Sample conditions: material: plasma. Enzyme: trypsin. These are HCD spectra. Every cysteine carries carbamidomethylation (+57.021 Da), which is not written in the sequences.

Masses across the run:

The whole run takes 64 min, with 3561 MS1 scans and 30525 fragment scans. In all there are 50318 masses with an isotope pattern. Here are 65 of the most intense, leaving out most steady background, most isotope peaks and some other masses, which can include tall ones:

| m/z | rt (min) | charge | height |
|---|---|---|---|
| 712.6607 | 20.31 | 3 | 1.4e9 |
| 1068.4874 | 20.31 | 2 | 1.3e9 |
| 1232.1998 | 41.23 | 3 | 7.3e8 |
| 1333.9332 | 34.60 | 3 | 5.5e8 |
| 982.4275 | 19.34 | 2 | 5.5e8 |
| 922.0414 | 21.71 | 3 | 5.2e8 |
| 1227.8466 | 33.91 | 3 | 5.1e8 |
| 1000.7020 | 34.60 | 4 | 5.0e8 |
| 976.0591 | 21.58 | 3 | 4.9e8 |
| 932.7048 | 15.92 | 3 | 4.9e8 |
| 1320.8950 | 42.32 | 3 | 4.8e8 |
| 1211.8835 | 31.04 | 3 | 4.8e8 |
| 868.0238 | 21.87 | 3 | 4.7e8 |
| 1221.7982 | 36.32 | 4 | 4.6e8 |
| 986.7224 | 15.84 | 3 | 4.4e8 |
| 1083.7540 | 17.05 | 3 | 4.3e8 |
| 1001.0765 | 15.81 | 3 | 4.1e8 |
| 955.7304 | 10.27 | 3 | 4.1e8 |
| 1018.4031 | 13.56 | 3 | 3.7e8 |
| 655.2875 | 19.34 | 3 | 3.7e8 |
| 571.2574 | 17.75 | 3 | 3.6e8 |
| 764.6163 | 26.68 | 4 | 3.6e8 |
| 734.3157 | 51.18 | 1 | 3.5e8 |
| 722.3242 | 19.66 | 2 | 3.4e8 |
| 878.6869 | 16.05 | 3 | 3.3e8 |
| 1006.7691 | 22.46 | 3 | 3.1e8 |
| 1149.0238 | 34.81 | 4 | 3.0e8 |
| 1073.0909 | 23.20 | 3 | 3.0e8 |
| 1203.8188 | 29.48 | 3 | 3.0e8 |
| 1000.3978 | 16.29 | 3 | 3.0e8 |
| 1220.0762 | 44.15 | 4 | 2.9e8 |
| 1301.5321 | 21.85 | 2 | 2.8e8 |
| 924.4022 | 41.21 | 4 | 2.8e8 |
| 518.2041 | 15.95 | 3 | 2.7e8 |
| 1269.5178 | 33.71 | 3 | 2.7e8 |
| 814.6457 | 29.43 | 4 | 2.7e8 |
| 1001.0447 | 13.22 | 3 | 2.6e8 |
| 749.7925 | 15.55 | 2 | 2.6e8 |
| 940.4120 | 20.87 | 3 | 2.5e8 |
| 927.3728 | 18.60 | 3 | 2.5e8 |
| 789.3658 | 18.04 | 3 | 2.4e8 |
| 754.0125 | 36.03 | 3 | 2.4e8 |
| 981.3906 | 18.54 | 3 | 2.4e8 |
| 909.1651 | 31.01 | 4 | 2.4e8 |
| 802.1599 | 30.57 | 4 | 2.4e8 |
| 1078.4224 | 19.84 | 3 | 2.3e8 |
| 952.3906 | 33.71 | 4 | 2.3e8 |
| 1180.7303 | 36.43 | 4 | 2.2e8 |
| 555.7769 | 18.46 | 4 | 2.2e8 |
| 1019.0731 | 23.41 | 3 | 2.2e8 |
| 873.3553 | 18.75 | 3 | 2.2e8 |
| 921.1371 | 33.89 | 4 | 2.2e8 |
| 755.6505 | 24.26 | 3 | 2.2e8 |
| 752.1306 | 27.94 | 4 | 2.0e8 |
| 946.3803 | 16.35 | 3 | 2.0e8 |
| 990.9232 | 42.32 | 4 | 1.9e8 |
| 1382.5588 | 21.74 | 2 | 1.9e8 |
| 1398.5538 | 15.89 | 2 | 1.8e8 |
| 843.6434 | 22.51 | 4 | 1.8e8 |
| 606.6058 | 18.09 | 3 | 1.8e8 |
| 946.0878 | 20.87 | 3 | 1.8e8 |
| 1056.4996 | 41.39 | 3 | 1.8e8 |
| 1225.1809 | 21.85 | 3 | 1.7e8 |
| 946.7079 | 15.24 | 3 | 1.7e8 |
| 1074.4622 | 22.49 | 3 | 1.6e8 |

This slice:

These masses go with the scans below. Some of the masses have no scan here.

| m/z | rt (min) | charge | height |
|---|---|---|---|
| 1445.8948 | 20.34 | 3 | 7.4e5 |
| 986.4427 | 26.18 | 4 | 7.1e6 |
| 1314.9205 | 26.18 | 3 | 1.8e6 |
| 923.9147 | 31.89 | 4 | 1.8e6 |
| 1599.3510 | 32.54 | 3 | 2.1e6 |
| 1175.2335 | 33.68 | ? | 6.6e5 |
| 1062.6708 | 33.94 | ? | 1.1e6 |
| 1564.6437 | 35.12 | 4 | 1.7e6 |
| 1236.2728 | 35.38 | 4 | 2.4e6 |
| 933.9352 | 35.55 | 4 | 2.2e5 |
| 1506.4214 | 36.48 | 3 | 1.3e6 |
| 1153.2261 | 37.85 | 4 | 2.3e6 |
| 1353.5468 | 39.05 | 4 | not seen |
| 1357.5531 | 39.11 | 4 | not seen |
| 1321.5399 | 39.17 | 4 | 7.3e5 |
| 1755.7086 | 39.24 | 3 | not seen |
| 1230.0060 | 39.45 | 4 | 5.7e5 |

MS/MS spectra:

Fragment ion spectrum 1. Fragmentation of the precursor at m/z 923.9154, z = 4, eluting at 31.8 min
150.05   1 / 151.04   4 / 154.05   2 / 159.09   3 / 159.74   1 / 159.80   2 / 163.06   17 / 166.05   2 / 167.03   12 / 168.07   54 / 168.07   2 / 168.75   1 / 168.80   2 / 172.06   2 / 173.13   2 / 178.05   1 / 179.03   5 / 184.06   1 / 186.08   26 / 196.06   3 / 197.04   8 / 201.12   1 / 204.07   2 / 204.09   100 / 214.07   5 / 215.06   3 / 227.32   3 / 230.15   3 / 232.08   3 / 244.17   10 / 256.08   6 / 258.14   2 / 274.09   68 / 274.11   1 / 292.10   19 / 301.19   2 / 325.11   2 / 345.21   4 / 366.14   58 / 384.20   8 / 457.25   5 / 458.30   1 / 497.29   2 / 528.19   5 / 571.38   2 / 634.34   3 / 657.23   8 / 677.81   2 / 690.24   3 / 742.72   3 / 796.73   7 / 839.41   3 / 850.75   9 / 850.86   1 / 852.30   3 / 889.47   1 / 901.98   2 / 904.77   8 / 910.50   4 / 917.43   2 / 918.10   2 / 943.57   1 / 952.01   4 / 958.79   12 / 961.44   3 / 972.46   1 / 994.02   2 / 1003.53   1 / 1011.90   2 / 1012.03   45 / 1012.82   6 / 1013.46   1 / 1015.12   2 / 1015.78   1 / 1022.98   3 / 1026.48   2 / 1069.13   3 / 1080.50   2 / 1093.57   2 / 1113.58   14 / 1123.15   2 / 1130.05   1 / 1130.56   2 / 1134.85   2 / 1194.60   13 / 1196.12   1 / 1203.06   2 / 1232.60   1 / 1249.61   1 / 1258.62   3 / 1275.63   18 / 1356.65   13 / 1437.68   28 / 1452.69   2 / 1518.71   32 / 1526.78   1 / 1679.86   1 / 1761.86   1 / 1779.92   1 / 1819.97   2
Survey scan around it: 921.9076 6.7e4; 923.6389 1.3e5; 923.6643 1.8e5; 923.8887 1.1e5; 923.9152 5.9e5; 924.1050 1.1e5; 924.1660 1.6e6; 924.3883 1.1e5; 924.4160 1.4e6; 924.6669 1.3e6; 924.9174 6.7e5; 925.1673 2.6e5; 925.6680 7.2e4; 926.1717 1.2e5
Assigned peaks: imm W 159.09; HexNAc-2H2O oxonium 168.07; HexNAc-H2O oxonium 186.08; HexNAc oxonium 204.09; y2 244.17; NeuAc-H2O oxonium 274.09; NeuAc oxonium 292.10; y3 345.21; HexHexNAc oxonium 366.14; b3 384.20; y4 458.30; b4 497.29; Hex2HexNAc oxonium 528.19; y5 571.38; b5 634.34; HexHexNAcNeuAc oxonium 657.23; Y2(3+) 742.72; Y3(3+) 796.73; Y4(3+) 850.75; Y5(3+) 904.77; Y0(2+) 910.50; y8 943.57; Y1(2+) 1012.03; Y2(2+) 1113.58; Y3(2+) 1194.60; b10-17 1232.60; b10 1249.61; Y4(2+) 1275.63; Y5(2+) 1356.65; Y0 1819.97
Assignment: VFHIHN[Glycan:HexNAc3Hex6NeuAc1]ESWVLLTPK
How sure: good, 90%

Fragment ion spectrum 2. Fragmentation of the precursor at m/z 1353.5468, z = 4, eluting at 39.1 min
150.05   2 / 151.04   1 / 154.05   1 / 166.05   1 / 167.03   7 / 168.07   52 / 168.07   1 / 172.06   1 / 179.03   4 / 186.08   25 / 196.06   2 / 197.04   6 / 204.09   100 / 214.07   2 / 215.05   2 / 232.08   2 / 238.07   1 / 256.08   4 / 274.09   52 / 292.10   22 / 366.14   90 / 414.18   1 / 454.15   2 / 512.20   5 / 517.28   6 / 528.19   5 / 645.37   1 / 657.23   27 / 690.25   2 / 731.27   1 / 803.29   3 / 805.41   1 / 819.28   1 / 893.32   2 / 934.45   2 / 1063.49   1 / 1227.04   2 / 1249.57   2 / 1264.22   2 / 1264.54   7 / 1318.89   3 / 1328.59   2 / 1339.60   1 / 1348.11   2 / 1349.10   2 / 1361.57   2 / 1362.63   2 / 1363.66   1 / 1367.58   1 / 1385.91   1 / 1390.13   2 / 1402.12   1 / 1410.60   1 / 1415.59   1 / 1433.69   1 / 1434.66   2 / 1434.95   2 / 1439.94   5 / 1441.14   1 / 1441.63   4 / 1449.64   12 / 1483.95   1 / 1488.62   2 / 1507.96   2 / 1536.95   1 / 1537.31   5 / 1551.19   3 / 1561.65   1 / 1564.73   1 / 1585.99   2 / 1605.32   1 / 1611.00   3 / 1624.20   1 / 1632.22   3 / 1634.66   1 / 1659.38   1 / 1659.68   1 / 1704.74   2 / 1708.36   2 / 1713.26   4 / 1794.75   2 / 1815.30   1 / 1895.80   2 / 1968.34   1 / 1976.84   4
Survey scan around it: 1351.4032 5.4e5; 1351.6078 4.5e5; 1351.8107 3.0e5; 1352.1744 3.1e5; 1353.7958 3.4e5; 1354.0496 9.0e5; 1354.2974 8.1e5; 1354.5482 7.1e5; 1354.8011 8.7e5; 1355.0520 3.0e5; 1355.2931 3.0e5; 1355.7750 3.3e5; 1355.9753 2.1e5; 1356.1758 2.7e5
Assigned peaks: HexNAc-2H2O oxonium 168.07; HexNAc-H2O oxonium 186.08; HexNAc oxonium 204.09; NeuAc-H2O oxonium 274.09; NeuAc oxonium 292.10; HexHexNAc oxonium 366.14; internal PGVC 414.18; HexHexNAcFuc oxonium 512.20; y4 517.28; Hex2HexNAc oxonium 528.19; y5 645.37; HexHexNAcNeuAc oxonium 657.23; y6 805.41; y7 934.45; y8 1063.49; y20(2+) 1227.04; y9 1249.57; Y0(2+) 1348.11; y10 1362.63; y11 1433.69; Y1(2+) 1449.64; Y2(2+) 1551.19; y12 1564.73; Y2+Fuc(2+) 1624.20; Y3(2+) 1632.22; Y4(2+) 1713.26
Assignment: ELPGVCN[Glycan:HexNAc5Hex6Fuc1NeuAc2]ETMMALWEECKPCLK
How sure: good, 90%

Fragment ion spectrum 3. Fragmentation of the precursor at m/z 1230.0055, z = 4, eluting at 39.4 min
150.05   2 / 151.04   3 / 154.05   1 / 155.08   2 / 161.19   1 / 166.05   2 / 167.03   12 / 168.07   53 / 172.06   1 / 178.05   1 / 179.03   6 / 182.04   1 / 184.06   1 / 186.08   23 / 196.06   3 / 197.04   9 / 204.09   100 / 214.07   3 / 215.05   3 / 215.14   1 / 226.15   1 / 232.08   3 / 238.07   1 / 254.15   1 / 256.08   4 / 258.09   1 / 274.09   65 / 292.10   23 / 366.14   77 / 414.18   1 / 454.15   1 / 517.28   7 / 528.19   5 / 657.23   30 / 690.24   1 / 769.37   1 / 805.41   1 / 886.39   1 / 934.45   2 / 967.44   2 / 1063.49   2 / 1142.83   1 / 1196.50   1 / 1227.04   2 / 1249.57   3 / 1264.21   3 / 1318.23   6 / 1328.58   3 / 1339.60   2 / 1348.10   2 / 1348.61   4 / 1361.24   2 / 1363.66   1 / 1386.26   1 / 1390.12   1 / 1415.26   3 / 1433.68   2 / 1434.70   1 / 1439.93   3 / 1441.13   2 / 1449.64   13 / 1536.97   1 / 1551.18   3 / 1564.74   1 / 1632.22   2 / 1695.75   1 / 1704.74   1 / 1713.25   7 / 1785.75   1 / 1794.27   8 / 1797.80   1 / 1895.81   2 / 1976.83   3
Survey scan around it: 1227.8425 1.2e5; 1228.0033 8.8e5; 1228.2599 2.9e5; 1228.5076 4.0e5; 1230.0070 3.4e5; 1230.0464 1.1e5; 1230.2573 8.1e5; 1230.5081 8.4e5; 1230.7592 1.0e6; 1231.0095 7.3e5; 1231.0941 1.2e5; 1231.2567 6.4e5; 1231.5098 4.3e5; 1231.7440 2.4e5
Assigned peaks: internal PG 155.08; HexNAc-2H2O oxonium 168.07; HexNAc-H2O oxonium 186.08; HexNAc oxonium 204.09; a2 215.14; internal KP 226.15; internal PGV 254.15; internal PC 258.09; NeuAc-H2O oxonium 274.09; NeuAc oxonium 292.10; HexHexNAc oxonium 366.14; internal PGVC 414.18; y4 517.28; Hex2HexNAc oxonium 528.19; HexHexNAcNeuAc oxonium 657.23; y6 805.41; y7 934.45; y8 1063.49; Y5(3+) 1196.50; y20(2+) 1227.04; y9 1249.57; Y0(2+) 1348.10; Y0(2+) isotope 1348.61; y11 1433.68; Y1(2+) 1449.64; Y2(2+) 1551.18; y12 1564.74; Y3(2+) 1632.22; y13 1695.75; Y4(2+) 1713.25; Y5(2+) 1794.27
Assignment: ELPGVCNETMMALWEECKPCLK, glycosylated (about 2222 Da of glycan, composition uncertain)
How sure: good, 90%

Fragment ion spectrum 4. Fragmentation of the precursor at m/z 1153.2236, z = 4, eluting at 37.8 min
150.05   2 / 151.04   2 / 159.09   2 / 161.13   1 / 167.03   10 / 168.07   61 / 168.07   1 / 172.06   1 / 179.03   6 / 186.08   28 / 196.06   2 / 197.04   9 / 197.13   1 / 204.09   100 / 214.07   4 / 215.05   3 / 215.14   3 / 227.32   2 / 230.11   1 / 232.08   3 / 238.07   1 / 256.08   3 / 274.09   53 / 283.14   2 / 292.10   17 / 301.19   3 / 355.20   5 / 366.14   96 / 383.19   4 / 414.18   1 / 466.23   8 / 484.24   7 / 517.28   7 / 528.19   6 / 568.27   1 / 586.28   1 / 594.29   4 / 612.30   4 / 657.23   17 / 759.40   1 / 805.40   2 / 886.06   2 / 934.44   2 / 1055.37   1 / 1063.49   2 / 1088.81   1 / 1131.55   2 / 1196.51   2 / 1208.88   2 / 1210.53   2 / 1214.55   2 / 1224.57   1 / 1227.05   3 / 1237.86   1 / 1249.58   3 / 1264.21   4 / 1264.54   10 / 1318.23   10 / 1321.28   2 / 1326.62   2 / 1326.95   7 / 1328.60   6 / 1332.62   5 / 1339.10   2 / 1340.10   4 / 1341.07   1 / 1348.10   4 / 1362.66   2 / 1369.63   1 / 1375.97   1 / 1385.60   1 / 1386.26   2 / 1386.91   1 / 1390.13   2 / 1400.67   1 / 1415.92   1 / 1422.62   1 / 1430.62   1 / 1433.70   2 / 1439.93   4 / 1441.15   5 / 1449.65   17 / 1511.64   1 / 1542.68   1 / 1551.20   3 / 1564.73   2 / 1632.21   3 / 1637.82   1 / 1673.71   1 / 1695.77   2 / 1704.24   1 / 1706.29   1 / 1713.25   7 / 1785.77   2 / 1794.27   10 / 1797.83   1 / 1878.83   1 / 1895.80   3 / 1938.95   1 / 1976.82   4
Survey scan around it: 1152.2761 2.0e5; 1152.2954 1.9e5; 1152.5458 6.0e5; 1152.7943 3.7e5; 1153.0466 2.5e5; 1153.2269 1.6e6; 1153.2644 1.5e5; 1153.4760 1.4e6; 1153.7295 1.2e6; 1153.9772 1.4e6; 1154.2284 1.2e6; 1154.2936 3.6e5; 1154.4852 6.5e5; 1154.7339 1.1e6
Assigned peaks: imm W 159.09; HexNAc-2H2O oxonium 168.07; HexNAc-H2O oxonium 186.08; HexNAc oxonium 204.09; a2 215.14; NeuAc-H2O oxonium 274.09; NeuAc oxonium 292.10; HexHexNAc oxonium 366.14; internal PGVC 414.18; y4 517.28; Hex2HexNAc oxonium 528.19; HexHexNAcNeuAc oxonium 657.23; y6 805.40; y7 934.44; y8 1063.49; Y5(3+) 1196.51; y20(2+) 1227.05; y9 1249.58; Y0(2+) 1348.10; y10 1362.66; y11 1433.70; Y1(2+) 1449.65; Y2(2+) 1551.20; y12 1564.73; Y3(2+) 1632.21; y13 1695.77; Y4(2+) 1713.25; Y5(2+) 1794.27
Assignment: ELPGVCN[Glycan:HexNAc4Hex5NeuAc1]ETMMALWEECKPCLK at M+1
How sure: good, 90%

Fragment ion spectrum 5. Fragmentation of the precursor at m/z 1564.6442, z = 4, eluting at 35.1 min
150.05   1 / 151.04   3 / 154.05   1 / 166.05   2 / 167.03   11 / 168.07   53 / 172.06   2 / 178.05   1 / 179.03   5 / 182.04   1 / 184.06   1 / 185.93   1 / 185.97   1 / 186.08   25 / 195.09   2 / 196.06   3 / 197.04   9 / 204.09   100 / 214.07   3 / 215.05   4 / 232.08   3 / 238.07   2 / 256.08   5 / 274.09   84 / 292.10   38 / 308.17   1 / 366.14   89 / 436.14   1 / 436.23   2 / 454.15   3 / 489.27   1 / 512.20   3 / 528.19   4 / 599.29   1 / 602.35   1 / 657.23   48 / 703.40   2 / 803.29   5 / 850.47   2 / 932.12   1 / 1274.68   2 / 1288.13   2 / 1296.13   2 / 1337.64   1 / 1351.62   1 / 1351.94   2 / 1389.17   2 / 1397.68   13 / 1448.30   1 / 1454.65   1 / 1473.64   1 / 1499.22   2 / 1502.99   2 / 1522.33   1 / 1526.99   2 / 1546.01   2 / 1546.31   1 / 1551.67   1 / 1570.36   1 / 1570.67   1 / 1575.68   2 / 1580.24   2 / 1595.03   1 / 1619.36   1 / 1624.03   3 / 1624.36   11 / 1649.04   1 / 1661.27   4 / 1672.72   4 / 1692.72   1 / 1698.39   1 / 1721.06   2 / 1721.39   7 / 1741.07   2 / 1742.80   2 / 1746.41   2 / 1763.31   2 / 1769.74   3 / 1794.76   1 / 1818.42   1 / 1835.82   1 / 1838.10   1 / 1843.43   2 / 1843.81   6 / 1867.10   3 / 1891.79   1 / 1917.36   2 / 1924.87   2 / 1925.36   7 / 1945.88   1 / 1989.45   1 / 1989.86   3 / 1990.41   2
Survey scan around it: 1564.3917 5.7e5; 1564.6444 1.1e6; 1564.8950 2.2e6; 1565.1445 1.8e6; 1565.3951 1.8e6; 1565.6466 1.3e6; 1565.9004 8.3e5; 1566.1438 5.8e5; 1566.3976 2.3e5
Assigned peaks: none made
Assignment: no reliable match

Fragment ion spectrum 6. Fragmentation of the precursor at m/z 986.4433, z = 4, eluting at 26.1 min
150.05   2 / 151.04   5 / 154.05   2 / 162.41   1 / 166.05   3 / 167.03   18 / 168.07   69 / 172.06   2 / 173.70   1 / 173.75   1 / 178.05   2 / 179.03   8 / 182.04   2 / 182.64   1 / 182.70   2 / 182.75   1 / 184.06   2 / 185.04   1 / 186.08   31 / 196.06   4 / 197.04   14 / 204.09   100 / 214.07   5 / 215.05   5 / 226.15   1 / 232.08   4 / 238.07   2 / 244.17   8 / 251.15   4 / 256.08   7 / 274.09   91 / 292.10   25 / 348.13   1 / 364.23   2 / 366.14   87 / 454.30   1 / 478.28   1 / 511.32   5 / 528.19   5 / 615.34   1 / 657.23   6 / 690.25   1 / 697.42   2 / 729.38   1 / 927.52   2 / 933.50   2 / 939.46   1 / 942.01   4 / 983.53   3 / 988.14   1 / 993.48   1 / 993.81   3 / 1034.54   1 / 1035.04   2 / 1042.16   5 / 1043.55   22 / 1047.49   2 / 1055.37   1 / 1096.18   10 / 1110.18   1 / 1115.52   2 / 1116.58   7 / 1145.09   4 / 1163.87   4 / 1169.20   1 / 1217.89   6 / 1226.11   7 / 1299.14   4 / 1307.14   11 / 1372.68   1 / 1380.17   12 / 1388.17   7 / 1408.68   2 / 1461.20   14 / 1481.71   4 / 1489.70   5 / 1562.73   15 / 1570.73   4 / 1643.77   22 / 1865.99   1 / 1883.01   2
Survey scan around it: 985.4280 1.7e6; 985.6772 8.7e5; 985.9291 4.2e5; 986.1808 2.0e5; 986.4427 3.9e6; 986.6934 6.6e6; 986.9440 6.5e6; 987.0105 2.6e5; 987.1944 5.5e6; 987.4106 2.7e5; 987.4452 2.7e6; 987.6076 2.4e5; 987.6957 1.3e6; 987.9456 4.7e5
Assigned peaks: HexNAc-2H2O oxonium 168.07; HexNAc-H2O oxonium 186.08; HexNAc oxonium 204.09; y2-18 226.15; y2 244.17; b2 251.15; NeuAc-H2O oxonium 274.09; NeuAc oxonium 292.10; b3 364.23; HexHexNAc oxonium 366.14; y4 454.30; b4 478.28; y5 511.32; Hex2HexNAc oxonium 528.19; b5 615.34; HexHexNAcNeuAc oxonium 657.23; y7 697.42; b6 729.38; y9 927.52; Y0(2+) 942.01; Y1(2+) 1043.55; Y1+Fuc(2+) 1116.58; Y2(2+) 1145.09; Y3(2+) 1226.11; Y4(2+) 1307.14; b12 1372.68; Y5(2+) 1388.17; Y0 1883.01
Assignment: LHINHNN[Glycan:HexNAc4Hex5Fuc1NeuAc1]LTESVGPLPK
How sure: good, 90%

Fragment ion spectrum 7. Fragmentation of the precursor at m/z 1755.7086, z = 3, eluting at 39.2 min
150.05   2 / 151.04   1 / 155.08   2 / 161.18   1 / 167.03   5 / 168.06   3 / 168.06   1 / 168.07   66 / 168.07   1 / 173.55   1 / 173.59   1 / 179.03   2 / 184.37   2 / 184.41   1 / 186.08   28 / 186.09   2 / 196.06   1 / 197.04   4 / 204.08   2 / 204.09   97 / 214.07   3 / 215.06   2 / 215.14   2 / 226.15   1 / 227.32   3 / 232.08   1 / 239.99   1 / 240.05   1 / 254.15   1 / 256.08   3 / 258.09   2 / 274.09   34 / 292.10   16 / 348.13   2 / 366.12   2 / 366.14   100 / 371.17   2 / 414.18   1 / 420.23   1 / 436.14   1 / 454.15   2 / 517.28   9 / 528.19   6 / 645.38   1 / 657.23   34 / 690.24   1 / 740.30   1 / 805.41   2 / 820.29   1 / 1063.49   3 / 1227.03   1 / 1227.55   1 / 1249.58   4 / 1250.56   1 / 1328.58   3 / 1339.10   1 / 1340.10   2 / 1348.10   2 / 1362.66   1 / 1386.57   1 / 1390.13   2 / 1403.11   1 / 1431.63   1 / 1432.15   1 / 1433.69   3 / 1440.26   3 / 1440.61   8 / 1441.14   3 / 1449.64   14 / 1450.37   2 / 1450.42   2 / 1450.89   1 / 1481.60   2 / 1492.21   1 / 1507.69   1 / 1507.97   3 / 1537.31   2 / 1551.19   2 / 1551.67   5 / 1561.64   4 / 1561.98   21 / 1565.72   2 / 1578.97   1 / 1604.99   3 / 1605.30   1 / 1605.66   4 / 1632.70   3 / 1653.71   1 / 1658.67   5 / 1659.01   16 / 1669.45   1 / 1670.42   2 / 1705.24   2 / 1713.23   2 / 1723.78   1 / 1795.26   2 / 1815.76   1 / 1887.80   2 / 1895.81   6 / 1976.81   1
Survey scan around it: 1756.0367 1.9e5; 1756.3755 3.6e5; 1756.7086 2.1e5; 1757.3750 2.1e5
Assigned peaks: internal PG 155.08; HexNAc-2H2O oxonium 168.07; HexNAc-H2O oxonium 186.08; HexNAc oxonium 204.09; a2 215.14; internal KP 226.15; internal PGV 254.15; internal PC 258.09; NeuAc-H2O oxonium 274.09; NeuAc oxonium 292.10; HexHexNAc oxonium 366.14; internal PCL 371.17; internal PGVC 414.18; y3 420.23; y4 517.28; Hex2HexNAc oxonium 528.19; y5 645.38; HexHexNAcNeuAc oxonium 657.23; y6 805.41; y8 1063.49; y20(2+) 1227.03; y9 1249.58; Y0(2+) 1348.10; y10 1362.66; y11 1433.69; Y1(2+) 1449.64; Y2(2+) 1551.19; b14 1632.70; Y4(2+) 1713.23
Assignment: ELPGVCN[Glycan:HexNAc5Hex6NeuAc2]ETMMALWEECKPCLK
How sure: good, 90%

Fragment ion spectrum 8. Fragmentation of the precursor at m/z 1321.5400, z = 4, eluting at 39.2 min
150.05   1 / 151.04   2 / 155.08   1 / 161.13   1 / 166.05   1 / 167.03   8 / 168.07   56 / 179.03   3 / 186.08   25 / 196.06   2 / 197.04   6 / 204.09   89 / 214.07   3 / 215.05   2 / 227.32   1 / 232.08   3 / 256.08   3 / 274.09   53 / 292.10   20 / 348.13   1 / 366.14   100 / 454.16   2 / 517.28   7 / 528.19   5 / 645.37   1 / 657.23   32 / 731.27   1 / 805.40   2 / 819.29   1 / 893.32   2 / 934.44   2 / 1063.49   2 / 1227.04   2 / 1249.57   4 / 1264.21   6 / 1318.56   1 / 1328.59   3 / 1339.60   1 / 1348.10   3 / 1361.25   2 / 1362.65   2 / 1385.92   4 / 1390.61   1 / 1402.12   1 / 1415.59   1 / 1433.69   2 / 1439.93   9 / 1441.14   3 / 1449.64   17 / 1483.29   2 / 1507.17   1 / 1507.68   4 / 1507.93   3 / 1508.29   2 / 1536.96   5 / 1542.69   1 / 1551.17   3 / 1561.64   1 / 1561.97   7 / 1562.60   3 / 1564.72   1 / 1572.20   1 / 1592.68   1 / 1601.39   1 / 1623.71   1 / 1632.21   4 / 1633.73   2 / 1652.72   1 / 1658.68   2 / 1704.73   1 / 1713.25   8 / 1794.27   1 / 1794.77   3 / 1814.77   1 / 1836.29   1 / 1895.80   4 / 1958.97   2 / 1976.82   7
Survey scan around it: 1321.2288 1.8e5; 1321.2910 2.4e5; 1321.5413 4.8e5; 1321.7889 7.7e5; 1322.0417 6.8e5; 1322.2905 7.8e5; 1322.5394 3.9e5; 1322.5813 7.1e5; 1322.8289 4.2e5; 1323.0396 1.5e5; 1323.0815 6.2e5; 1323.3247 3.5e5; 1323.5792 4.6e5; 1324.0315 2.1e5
Assigned peaks: internal PG 155.08; HexNAc-2H2O oxonium 168.07; HexNAc-H2O oxonium 186.08; HexNAc oxonium 204.09; HexHexNAc oxonium 366.14; y4 517.28; Hex2HexNAc oxonium 528.19; y5 645.37; y6 805.40; y7 934.44; y8 1063.49; y20(2+) 1227.04; y9 1249.57; Y0(2+) 1348.10; y10 1362.65; y11 1433.69; Y1(2+) 1449.64; Y2(2+) 1551.17; y12 1564.72; Y3(2+) 1632.21; Y4(2+) 1713.25; Y5(2+) 1794.27; Y5(2+) isotope 1794.77
Assignment: ELPGVCNETMMALWEECKPCLK with an N-glycan of about 2588 Da, composition not settled
How sure: good, 90%

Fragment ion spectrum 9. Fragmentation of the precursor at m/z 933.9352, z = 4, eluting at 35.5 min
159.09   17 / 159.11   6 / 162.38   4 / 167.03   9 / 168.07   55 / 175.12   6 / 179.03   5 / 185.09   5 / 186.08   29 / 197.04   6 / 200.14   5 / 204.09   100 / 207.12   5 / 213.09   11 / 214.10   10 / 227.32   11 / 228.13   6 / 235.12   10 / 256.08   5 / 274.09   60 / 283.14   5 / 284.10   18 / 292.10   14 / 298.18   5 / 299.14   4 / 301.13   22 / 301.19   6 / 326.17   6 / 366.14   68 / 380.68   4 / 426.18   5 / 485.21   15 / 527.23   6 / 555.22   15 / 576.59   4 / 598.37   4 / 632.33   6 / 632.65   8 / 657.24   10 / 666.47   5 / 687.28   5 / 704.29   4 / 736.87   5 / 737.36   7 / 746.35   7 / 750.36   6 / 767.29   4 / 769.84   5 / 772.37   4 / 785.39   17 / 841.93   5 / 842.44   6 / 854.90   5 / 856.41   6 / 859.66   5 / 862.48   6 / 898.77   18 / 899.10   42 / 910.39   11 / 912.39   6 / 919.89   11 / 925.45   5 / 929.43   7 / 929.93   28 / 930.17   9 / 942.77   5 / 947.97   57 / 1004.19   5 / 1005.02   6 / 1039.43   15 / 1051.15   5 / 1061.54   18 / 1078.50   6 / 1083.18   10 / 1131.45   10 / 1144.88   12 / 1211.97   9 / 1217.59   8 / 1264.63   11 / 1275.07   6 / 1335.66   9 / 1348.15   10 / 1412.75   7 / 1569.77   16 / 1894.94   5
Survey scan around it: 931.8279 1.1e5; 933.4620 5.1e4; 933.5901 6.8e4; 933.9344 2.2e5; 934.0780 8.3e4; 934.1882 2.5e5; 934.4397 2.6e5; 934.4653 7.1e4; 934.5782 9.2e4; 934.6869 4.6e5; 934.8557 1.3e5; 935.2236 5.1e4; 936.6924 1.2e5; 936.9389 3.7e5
Assigned peaks: imm W 159.09; b2-17 284.10; internal NPS 299.14; b2 301.13; internal LPD 326.17; internal PPAC 426.18; b4 485.21; internal PPACE 555.22; y5 598.37; y16(3+) 632.33; y16(3+) isotope 632.65; y12(2+) 736.87; y12(2+) isotope 737.36; b7 750.36; y13(2+) 785.39; y14(2+) 841.93; y14(2+) isotope 842.44; y7 862.48; y23(3+) 898.77; y23(3+) isotope 899.10; b8 910.39; precursor-18(4+) 929.43; y16(2+) 947.97; b9 1039.43; y27(3+) 1051.15; y18(2+) 1061.54; y30(3+) 1144.88; y10 1264.63; y11 1335.66; y13 1569.77; y16 1894.94
Assignment: WNPSPPACEPN[Deamidated]SCINLPDIPHASWETYPRPTK
How sure: fair, 80%

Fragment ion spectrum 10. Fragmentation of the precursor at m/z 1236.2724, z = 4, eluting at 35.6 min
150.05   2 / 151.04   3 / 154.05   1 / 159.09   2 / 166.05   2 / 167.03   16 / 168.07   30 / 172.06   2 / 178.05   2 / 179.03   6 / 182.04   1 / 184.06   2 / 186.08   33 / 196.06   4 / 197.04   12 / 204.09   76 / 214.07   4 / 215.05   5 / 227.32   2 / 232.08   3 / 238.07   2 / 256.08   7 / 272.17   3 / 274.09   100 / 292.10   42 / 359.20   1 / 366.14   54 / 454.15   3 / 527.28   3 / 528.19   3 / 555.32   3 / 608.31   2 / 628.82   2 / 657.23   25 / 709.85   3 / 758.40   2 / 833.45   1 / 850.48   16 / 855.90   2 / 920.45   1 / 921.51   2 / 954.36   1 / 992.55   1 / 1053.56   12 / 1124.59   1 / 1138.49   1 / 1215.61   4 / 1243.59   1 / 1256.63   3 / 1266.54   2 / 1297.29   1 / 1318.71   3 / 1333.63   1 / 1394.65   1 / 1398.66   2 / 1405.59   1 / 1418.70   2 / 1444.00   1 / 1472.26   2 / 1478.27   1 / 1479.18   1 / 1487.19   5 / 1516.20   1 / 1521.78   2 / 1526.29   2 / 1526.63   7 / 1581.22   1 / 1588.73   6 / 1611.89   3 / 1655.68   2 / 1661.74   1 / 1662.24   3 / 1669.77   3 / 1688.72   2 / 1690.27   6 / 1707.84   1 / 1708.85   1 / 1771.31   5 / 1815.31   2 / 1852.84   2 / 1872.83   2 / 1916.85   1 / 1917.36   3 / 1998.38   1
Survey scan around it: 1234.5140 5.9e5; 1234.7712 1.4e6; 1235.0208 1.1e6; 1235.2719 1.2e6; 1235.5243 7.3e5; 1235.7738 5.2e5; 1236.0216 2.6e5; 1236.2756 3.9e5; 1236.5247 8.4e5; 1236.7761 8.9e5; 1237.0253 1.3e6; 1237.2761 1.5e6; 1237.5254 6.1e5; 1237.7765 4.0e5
Assigned peaks: imm W 159.09; HexNAc-2H2O oxonium 168.07; HexNAc-H2O oxonium 186.08; HexNAc oxonium 204.09; y2 272.17; NeuAc-H2O oxonium 274.09; NeuAc oxonium 292.10; y3 359.20; HexHexNAc oxonium 366.14; Hex2HexNAc oxonium 528.19; y5 555.32; HexHexNAcNeuAc oxonium 657.23; y8-17 833.45; y8 850.48; y9 921.51; b7 954.36; y10 992.55; b9 1138.49; b10 1266.54; y13 1318.71; Y0(2+) 1487.19; Y1(2+) 1588.73; b13 1655.68; y16 1707.84; y16 isotope 1708.85
Assignment: LSWEYCDLAQCQTPTQAAPPTPVSPR, carrying O-linked sugar of composition HexNAc3Hex3NeuAc3 (+1968.683 Da) at an undetermined site
How sure: good, 90%

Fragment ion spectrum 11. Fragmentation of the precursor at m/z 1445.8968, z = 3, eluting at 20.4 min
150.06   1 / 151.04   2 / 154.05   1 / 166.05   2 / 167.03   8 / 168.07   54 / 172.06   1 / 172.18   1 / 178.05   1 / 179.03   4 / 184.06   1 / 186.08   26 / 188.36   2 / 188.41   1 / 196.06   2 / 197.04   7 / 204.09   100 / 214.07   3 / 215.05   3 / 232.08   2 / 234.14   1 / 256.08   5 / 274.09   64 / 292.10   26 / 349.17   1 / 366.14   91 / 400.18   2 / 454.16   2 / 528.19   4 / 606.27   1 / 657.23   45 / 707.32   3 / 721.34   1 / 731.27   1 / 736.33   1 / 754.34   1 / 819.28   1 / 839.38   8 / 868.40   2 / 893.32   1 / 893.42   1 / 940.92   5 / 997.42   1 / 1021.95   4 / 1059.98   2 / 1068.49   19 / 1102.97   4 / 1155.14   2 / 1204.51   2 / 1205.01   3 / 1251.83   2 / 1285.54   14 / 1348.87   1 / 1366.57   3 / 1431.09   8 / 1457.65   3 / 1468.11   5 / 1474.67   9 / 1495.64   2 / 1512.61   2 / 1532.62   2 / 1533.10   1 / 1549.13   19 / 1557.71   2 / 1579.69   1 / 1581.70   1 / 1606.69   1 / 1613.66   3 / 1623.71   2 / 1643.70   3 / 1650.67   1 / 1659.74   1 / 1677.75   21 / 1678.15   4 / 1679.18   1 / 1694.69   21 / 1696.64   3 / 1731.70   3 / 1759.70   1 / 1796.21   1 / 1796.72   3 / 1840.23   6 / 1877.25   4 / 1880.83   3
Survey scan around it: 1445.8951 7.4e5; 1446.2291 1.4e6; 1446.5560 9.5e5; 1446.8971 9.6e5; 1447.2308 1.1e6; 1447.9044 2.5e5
Assigned peaks: HexNAc-2H2O oxonium 168.07; HexNAc-H2O oxonium 186.08; HexNAc oxonium 204.09; NeuAc-H2O oxonium 274.09; NeuAc oxonium 292.10; HexHexNAc oxonium 366.14; Hex2HexNAc oxonium 528.19; HexHexNAcNeuAc oxonium 657.23; y6 721.34; b6-18 736.33; b6 754.34; Y1(2+) 839.38; b7 868.40; Y2(2+) 940.92; b8 997.42; Y3(2+) 1021.95; Y4(2+) 1102.97; Y0 1474.67; Y1 1677.75; Y2 1880.83
Assignment: YAEDKFN[Glycan:HexNAc5Hex6NeuAc3]ETTEK
How sure: good, 90%

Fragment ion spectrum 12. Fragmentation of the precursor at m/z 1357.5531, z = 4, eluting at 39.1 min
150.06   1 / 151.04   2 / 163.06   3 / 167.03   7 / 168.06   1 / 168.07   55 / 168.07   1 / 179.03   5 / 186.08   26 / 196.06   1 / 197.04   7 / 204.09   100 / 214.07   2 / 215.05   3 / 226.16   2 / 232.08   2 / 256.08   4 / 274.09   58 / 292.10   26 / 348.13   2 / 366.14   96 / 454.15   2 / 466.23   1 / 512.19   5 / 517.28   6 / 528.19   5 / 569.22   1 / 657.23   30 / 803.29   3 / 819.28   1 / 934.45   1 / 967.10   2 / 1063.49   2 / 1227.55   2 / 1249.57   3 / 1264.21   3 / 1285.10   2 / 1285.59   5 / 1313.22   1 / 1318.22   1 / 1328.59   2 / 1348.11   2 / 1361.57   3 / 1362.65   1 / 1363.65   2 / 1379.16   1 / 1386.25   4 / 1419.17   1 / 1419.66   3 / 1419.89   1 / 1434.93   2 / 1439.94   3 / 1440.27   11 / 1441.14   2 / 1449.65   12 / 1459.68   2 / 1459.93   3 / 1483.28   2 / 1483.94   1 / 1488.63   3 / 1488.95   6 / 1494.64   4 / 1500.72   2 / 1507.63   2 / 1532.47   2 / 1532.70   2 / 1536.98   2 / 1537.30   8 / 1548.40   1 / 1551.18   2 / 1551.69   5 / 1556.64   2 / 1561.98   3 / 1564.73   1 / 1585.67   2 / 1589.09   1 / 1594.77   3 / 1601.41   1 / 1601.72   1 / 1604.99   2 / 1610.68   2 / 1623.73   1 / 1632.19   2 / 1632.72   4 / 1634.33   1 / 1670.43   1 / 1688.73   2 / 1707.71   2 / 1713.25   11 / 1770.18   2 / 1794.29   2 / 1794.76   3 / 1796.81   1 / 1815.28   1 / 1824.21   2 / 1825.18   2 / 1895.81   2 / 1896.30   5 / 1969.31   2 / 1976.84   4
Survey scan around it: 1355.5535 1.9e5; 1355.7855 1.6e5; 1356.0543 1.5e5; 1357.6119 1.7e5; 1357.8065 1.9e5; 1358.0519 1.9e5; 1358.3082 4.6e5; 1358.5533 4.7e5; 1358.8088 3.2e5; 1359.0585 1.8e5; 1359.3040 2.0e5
Assigned peaks: HexNAc-2H2O oxonium 168.07; HexNAc-H2O oxonium 186.08; HexNAc oxonium 204.09; internal KP 226.16; NeuAc-H2O oxonium 274.09; NeuAc oxonium 292.10; HexHexNAc oxonium 366.14; y4 517.28; Hex2HexNAc oxonium 528.19; HexHexNAcNeuAc oxonium 657.23; y7 934.45; y8 1063.49; y9 1249.57; Y0(2+) 1348.11; y10 1362.65; y10 isotope 1363.65; Y1(2+) 1449.65; Y2(2+) 1551.18; Y2(2+) isotope 1551.69; y12 1564.73; b14 1632.72; Y4(2+) 1713.25; y14 1796.81
Assignment: ELPGVCNETMMALWEECKPCLK with an N-glycan of about 2732 Da, composition not settled
How sure: good, 90%

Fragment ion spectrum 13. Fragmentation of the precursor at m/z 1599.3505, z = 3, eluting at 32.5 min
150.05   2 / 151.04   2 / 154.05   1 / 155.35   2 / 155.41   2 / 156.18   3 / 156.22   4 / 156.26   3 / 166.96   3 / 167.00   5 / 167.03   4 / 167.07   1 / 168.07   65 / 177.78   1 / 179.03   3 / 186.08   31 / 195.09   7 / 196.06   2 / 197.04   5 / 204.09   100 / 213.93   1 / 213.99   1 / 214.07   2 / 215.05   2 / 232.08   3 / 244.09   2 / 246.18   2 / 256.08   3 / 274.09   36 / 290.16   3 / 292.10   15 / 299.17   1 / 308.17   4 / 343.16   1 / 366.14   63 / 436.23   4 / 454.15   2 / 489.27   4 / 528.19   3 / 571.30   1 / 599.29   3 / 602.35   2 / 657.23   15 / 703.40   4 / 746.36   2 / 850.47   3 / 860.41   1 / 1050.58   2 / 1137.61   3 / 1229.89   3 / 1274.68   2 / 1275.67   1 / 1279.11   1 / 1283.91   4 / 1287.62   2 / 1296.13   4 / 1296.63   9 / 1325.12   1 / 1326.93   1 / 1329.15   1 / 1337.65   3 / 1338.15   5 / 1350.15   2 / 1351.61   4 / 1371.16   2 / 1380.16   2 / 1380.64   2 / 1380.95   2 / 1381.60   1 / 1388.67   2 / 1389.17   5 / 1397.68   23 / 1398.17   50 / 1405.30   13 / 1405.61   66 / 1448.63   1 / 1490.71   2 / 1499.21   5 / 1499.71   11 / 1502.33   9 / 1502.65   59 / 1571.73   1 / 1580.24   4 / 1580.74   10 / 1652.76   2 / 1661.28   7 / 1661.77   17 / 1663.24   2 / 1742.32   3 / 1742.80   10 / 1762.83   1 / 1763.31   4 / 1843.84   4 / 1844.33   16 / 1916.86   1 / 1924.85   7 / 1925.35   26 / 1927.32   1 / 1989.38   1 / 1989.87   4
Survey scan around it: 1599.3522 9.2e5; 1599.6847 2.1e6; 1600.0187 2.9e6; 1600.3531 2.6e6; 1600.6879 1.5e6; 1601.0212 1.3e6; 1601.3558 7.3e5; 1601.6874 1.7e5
Assigned peaks: none made
Assignment: no reliable match

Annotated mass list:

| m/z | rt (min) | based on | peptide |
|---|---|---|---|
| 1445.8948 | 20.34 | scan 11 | YAEDKFN[Glycan:HexNAc5Hex6NeuAc3]ETTEK |
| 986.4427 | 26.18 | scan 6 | LHINHNN[Glycan:HexNAc4Hex5Fuc1NeuAc1]LTESVGPLPK |
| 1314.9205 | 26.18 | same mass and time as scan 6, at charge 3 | LHINHNN[Glycan:HexNAc4Hex5Fuc1NeuAc1]LTESVGPLPK |
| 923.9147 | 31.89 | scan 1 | VFHIHN[Glycan:HexNAc3Hex6NeuAc1]ESWVLLTPK |
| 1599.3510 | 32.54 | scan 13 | no label |
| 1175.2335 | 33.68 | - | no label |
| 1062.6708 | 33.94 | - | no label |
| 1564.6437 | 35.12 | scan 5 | no label |
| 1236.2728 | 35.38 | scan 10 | LSWEYCDLAQCQTPTQAAPPTPVSPR, carrying O-linked sugar of composition HexNAc3Hex3NeuAc3 (+1968.683 Da) at an undetermined site |
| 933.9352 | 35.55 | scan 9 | WNPSPPACEPN[Deamidated]SCINLPDIPHASWETYPRPTK (uncertain) |
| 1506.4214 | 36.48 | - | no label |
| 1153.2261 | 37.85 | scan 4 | ELPGVCN[Glycan:HexNAc4Hex5NeuAc1]ETMMALWEECKPCLK at M+1 |
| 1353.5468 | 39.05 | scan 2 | ELPGVCN[Glycan:HexNAc5Hex6Fuc1NeuAc2]ETMMALWEECKPCLK |
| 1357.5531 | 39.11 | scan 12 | ELPGVCNETMMALWEECKPCLK, glycosylated (about 2732 Da of glycan, composition uncertain) |
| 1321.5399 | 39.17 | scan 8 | ELPGVCNETMMALWEECKPCLK carrying about 2588 Da of N-glycan of unsettled composition |
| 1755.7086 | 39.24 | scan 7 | ELPGVCN[Glycan:HexNAc5Hex6NeuAc2]ETMMALWEECKPCLK |
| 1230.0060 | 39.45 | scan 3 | ELPGVCNETMMALWEECKPCLK plus an N-glycan near 2222 Da; its composition is open |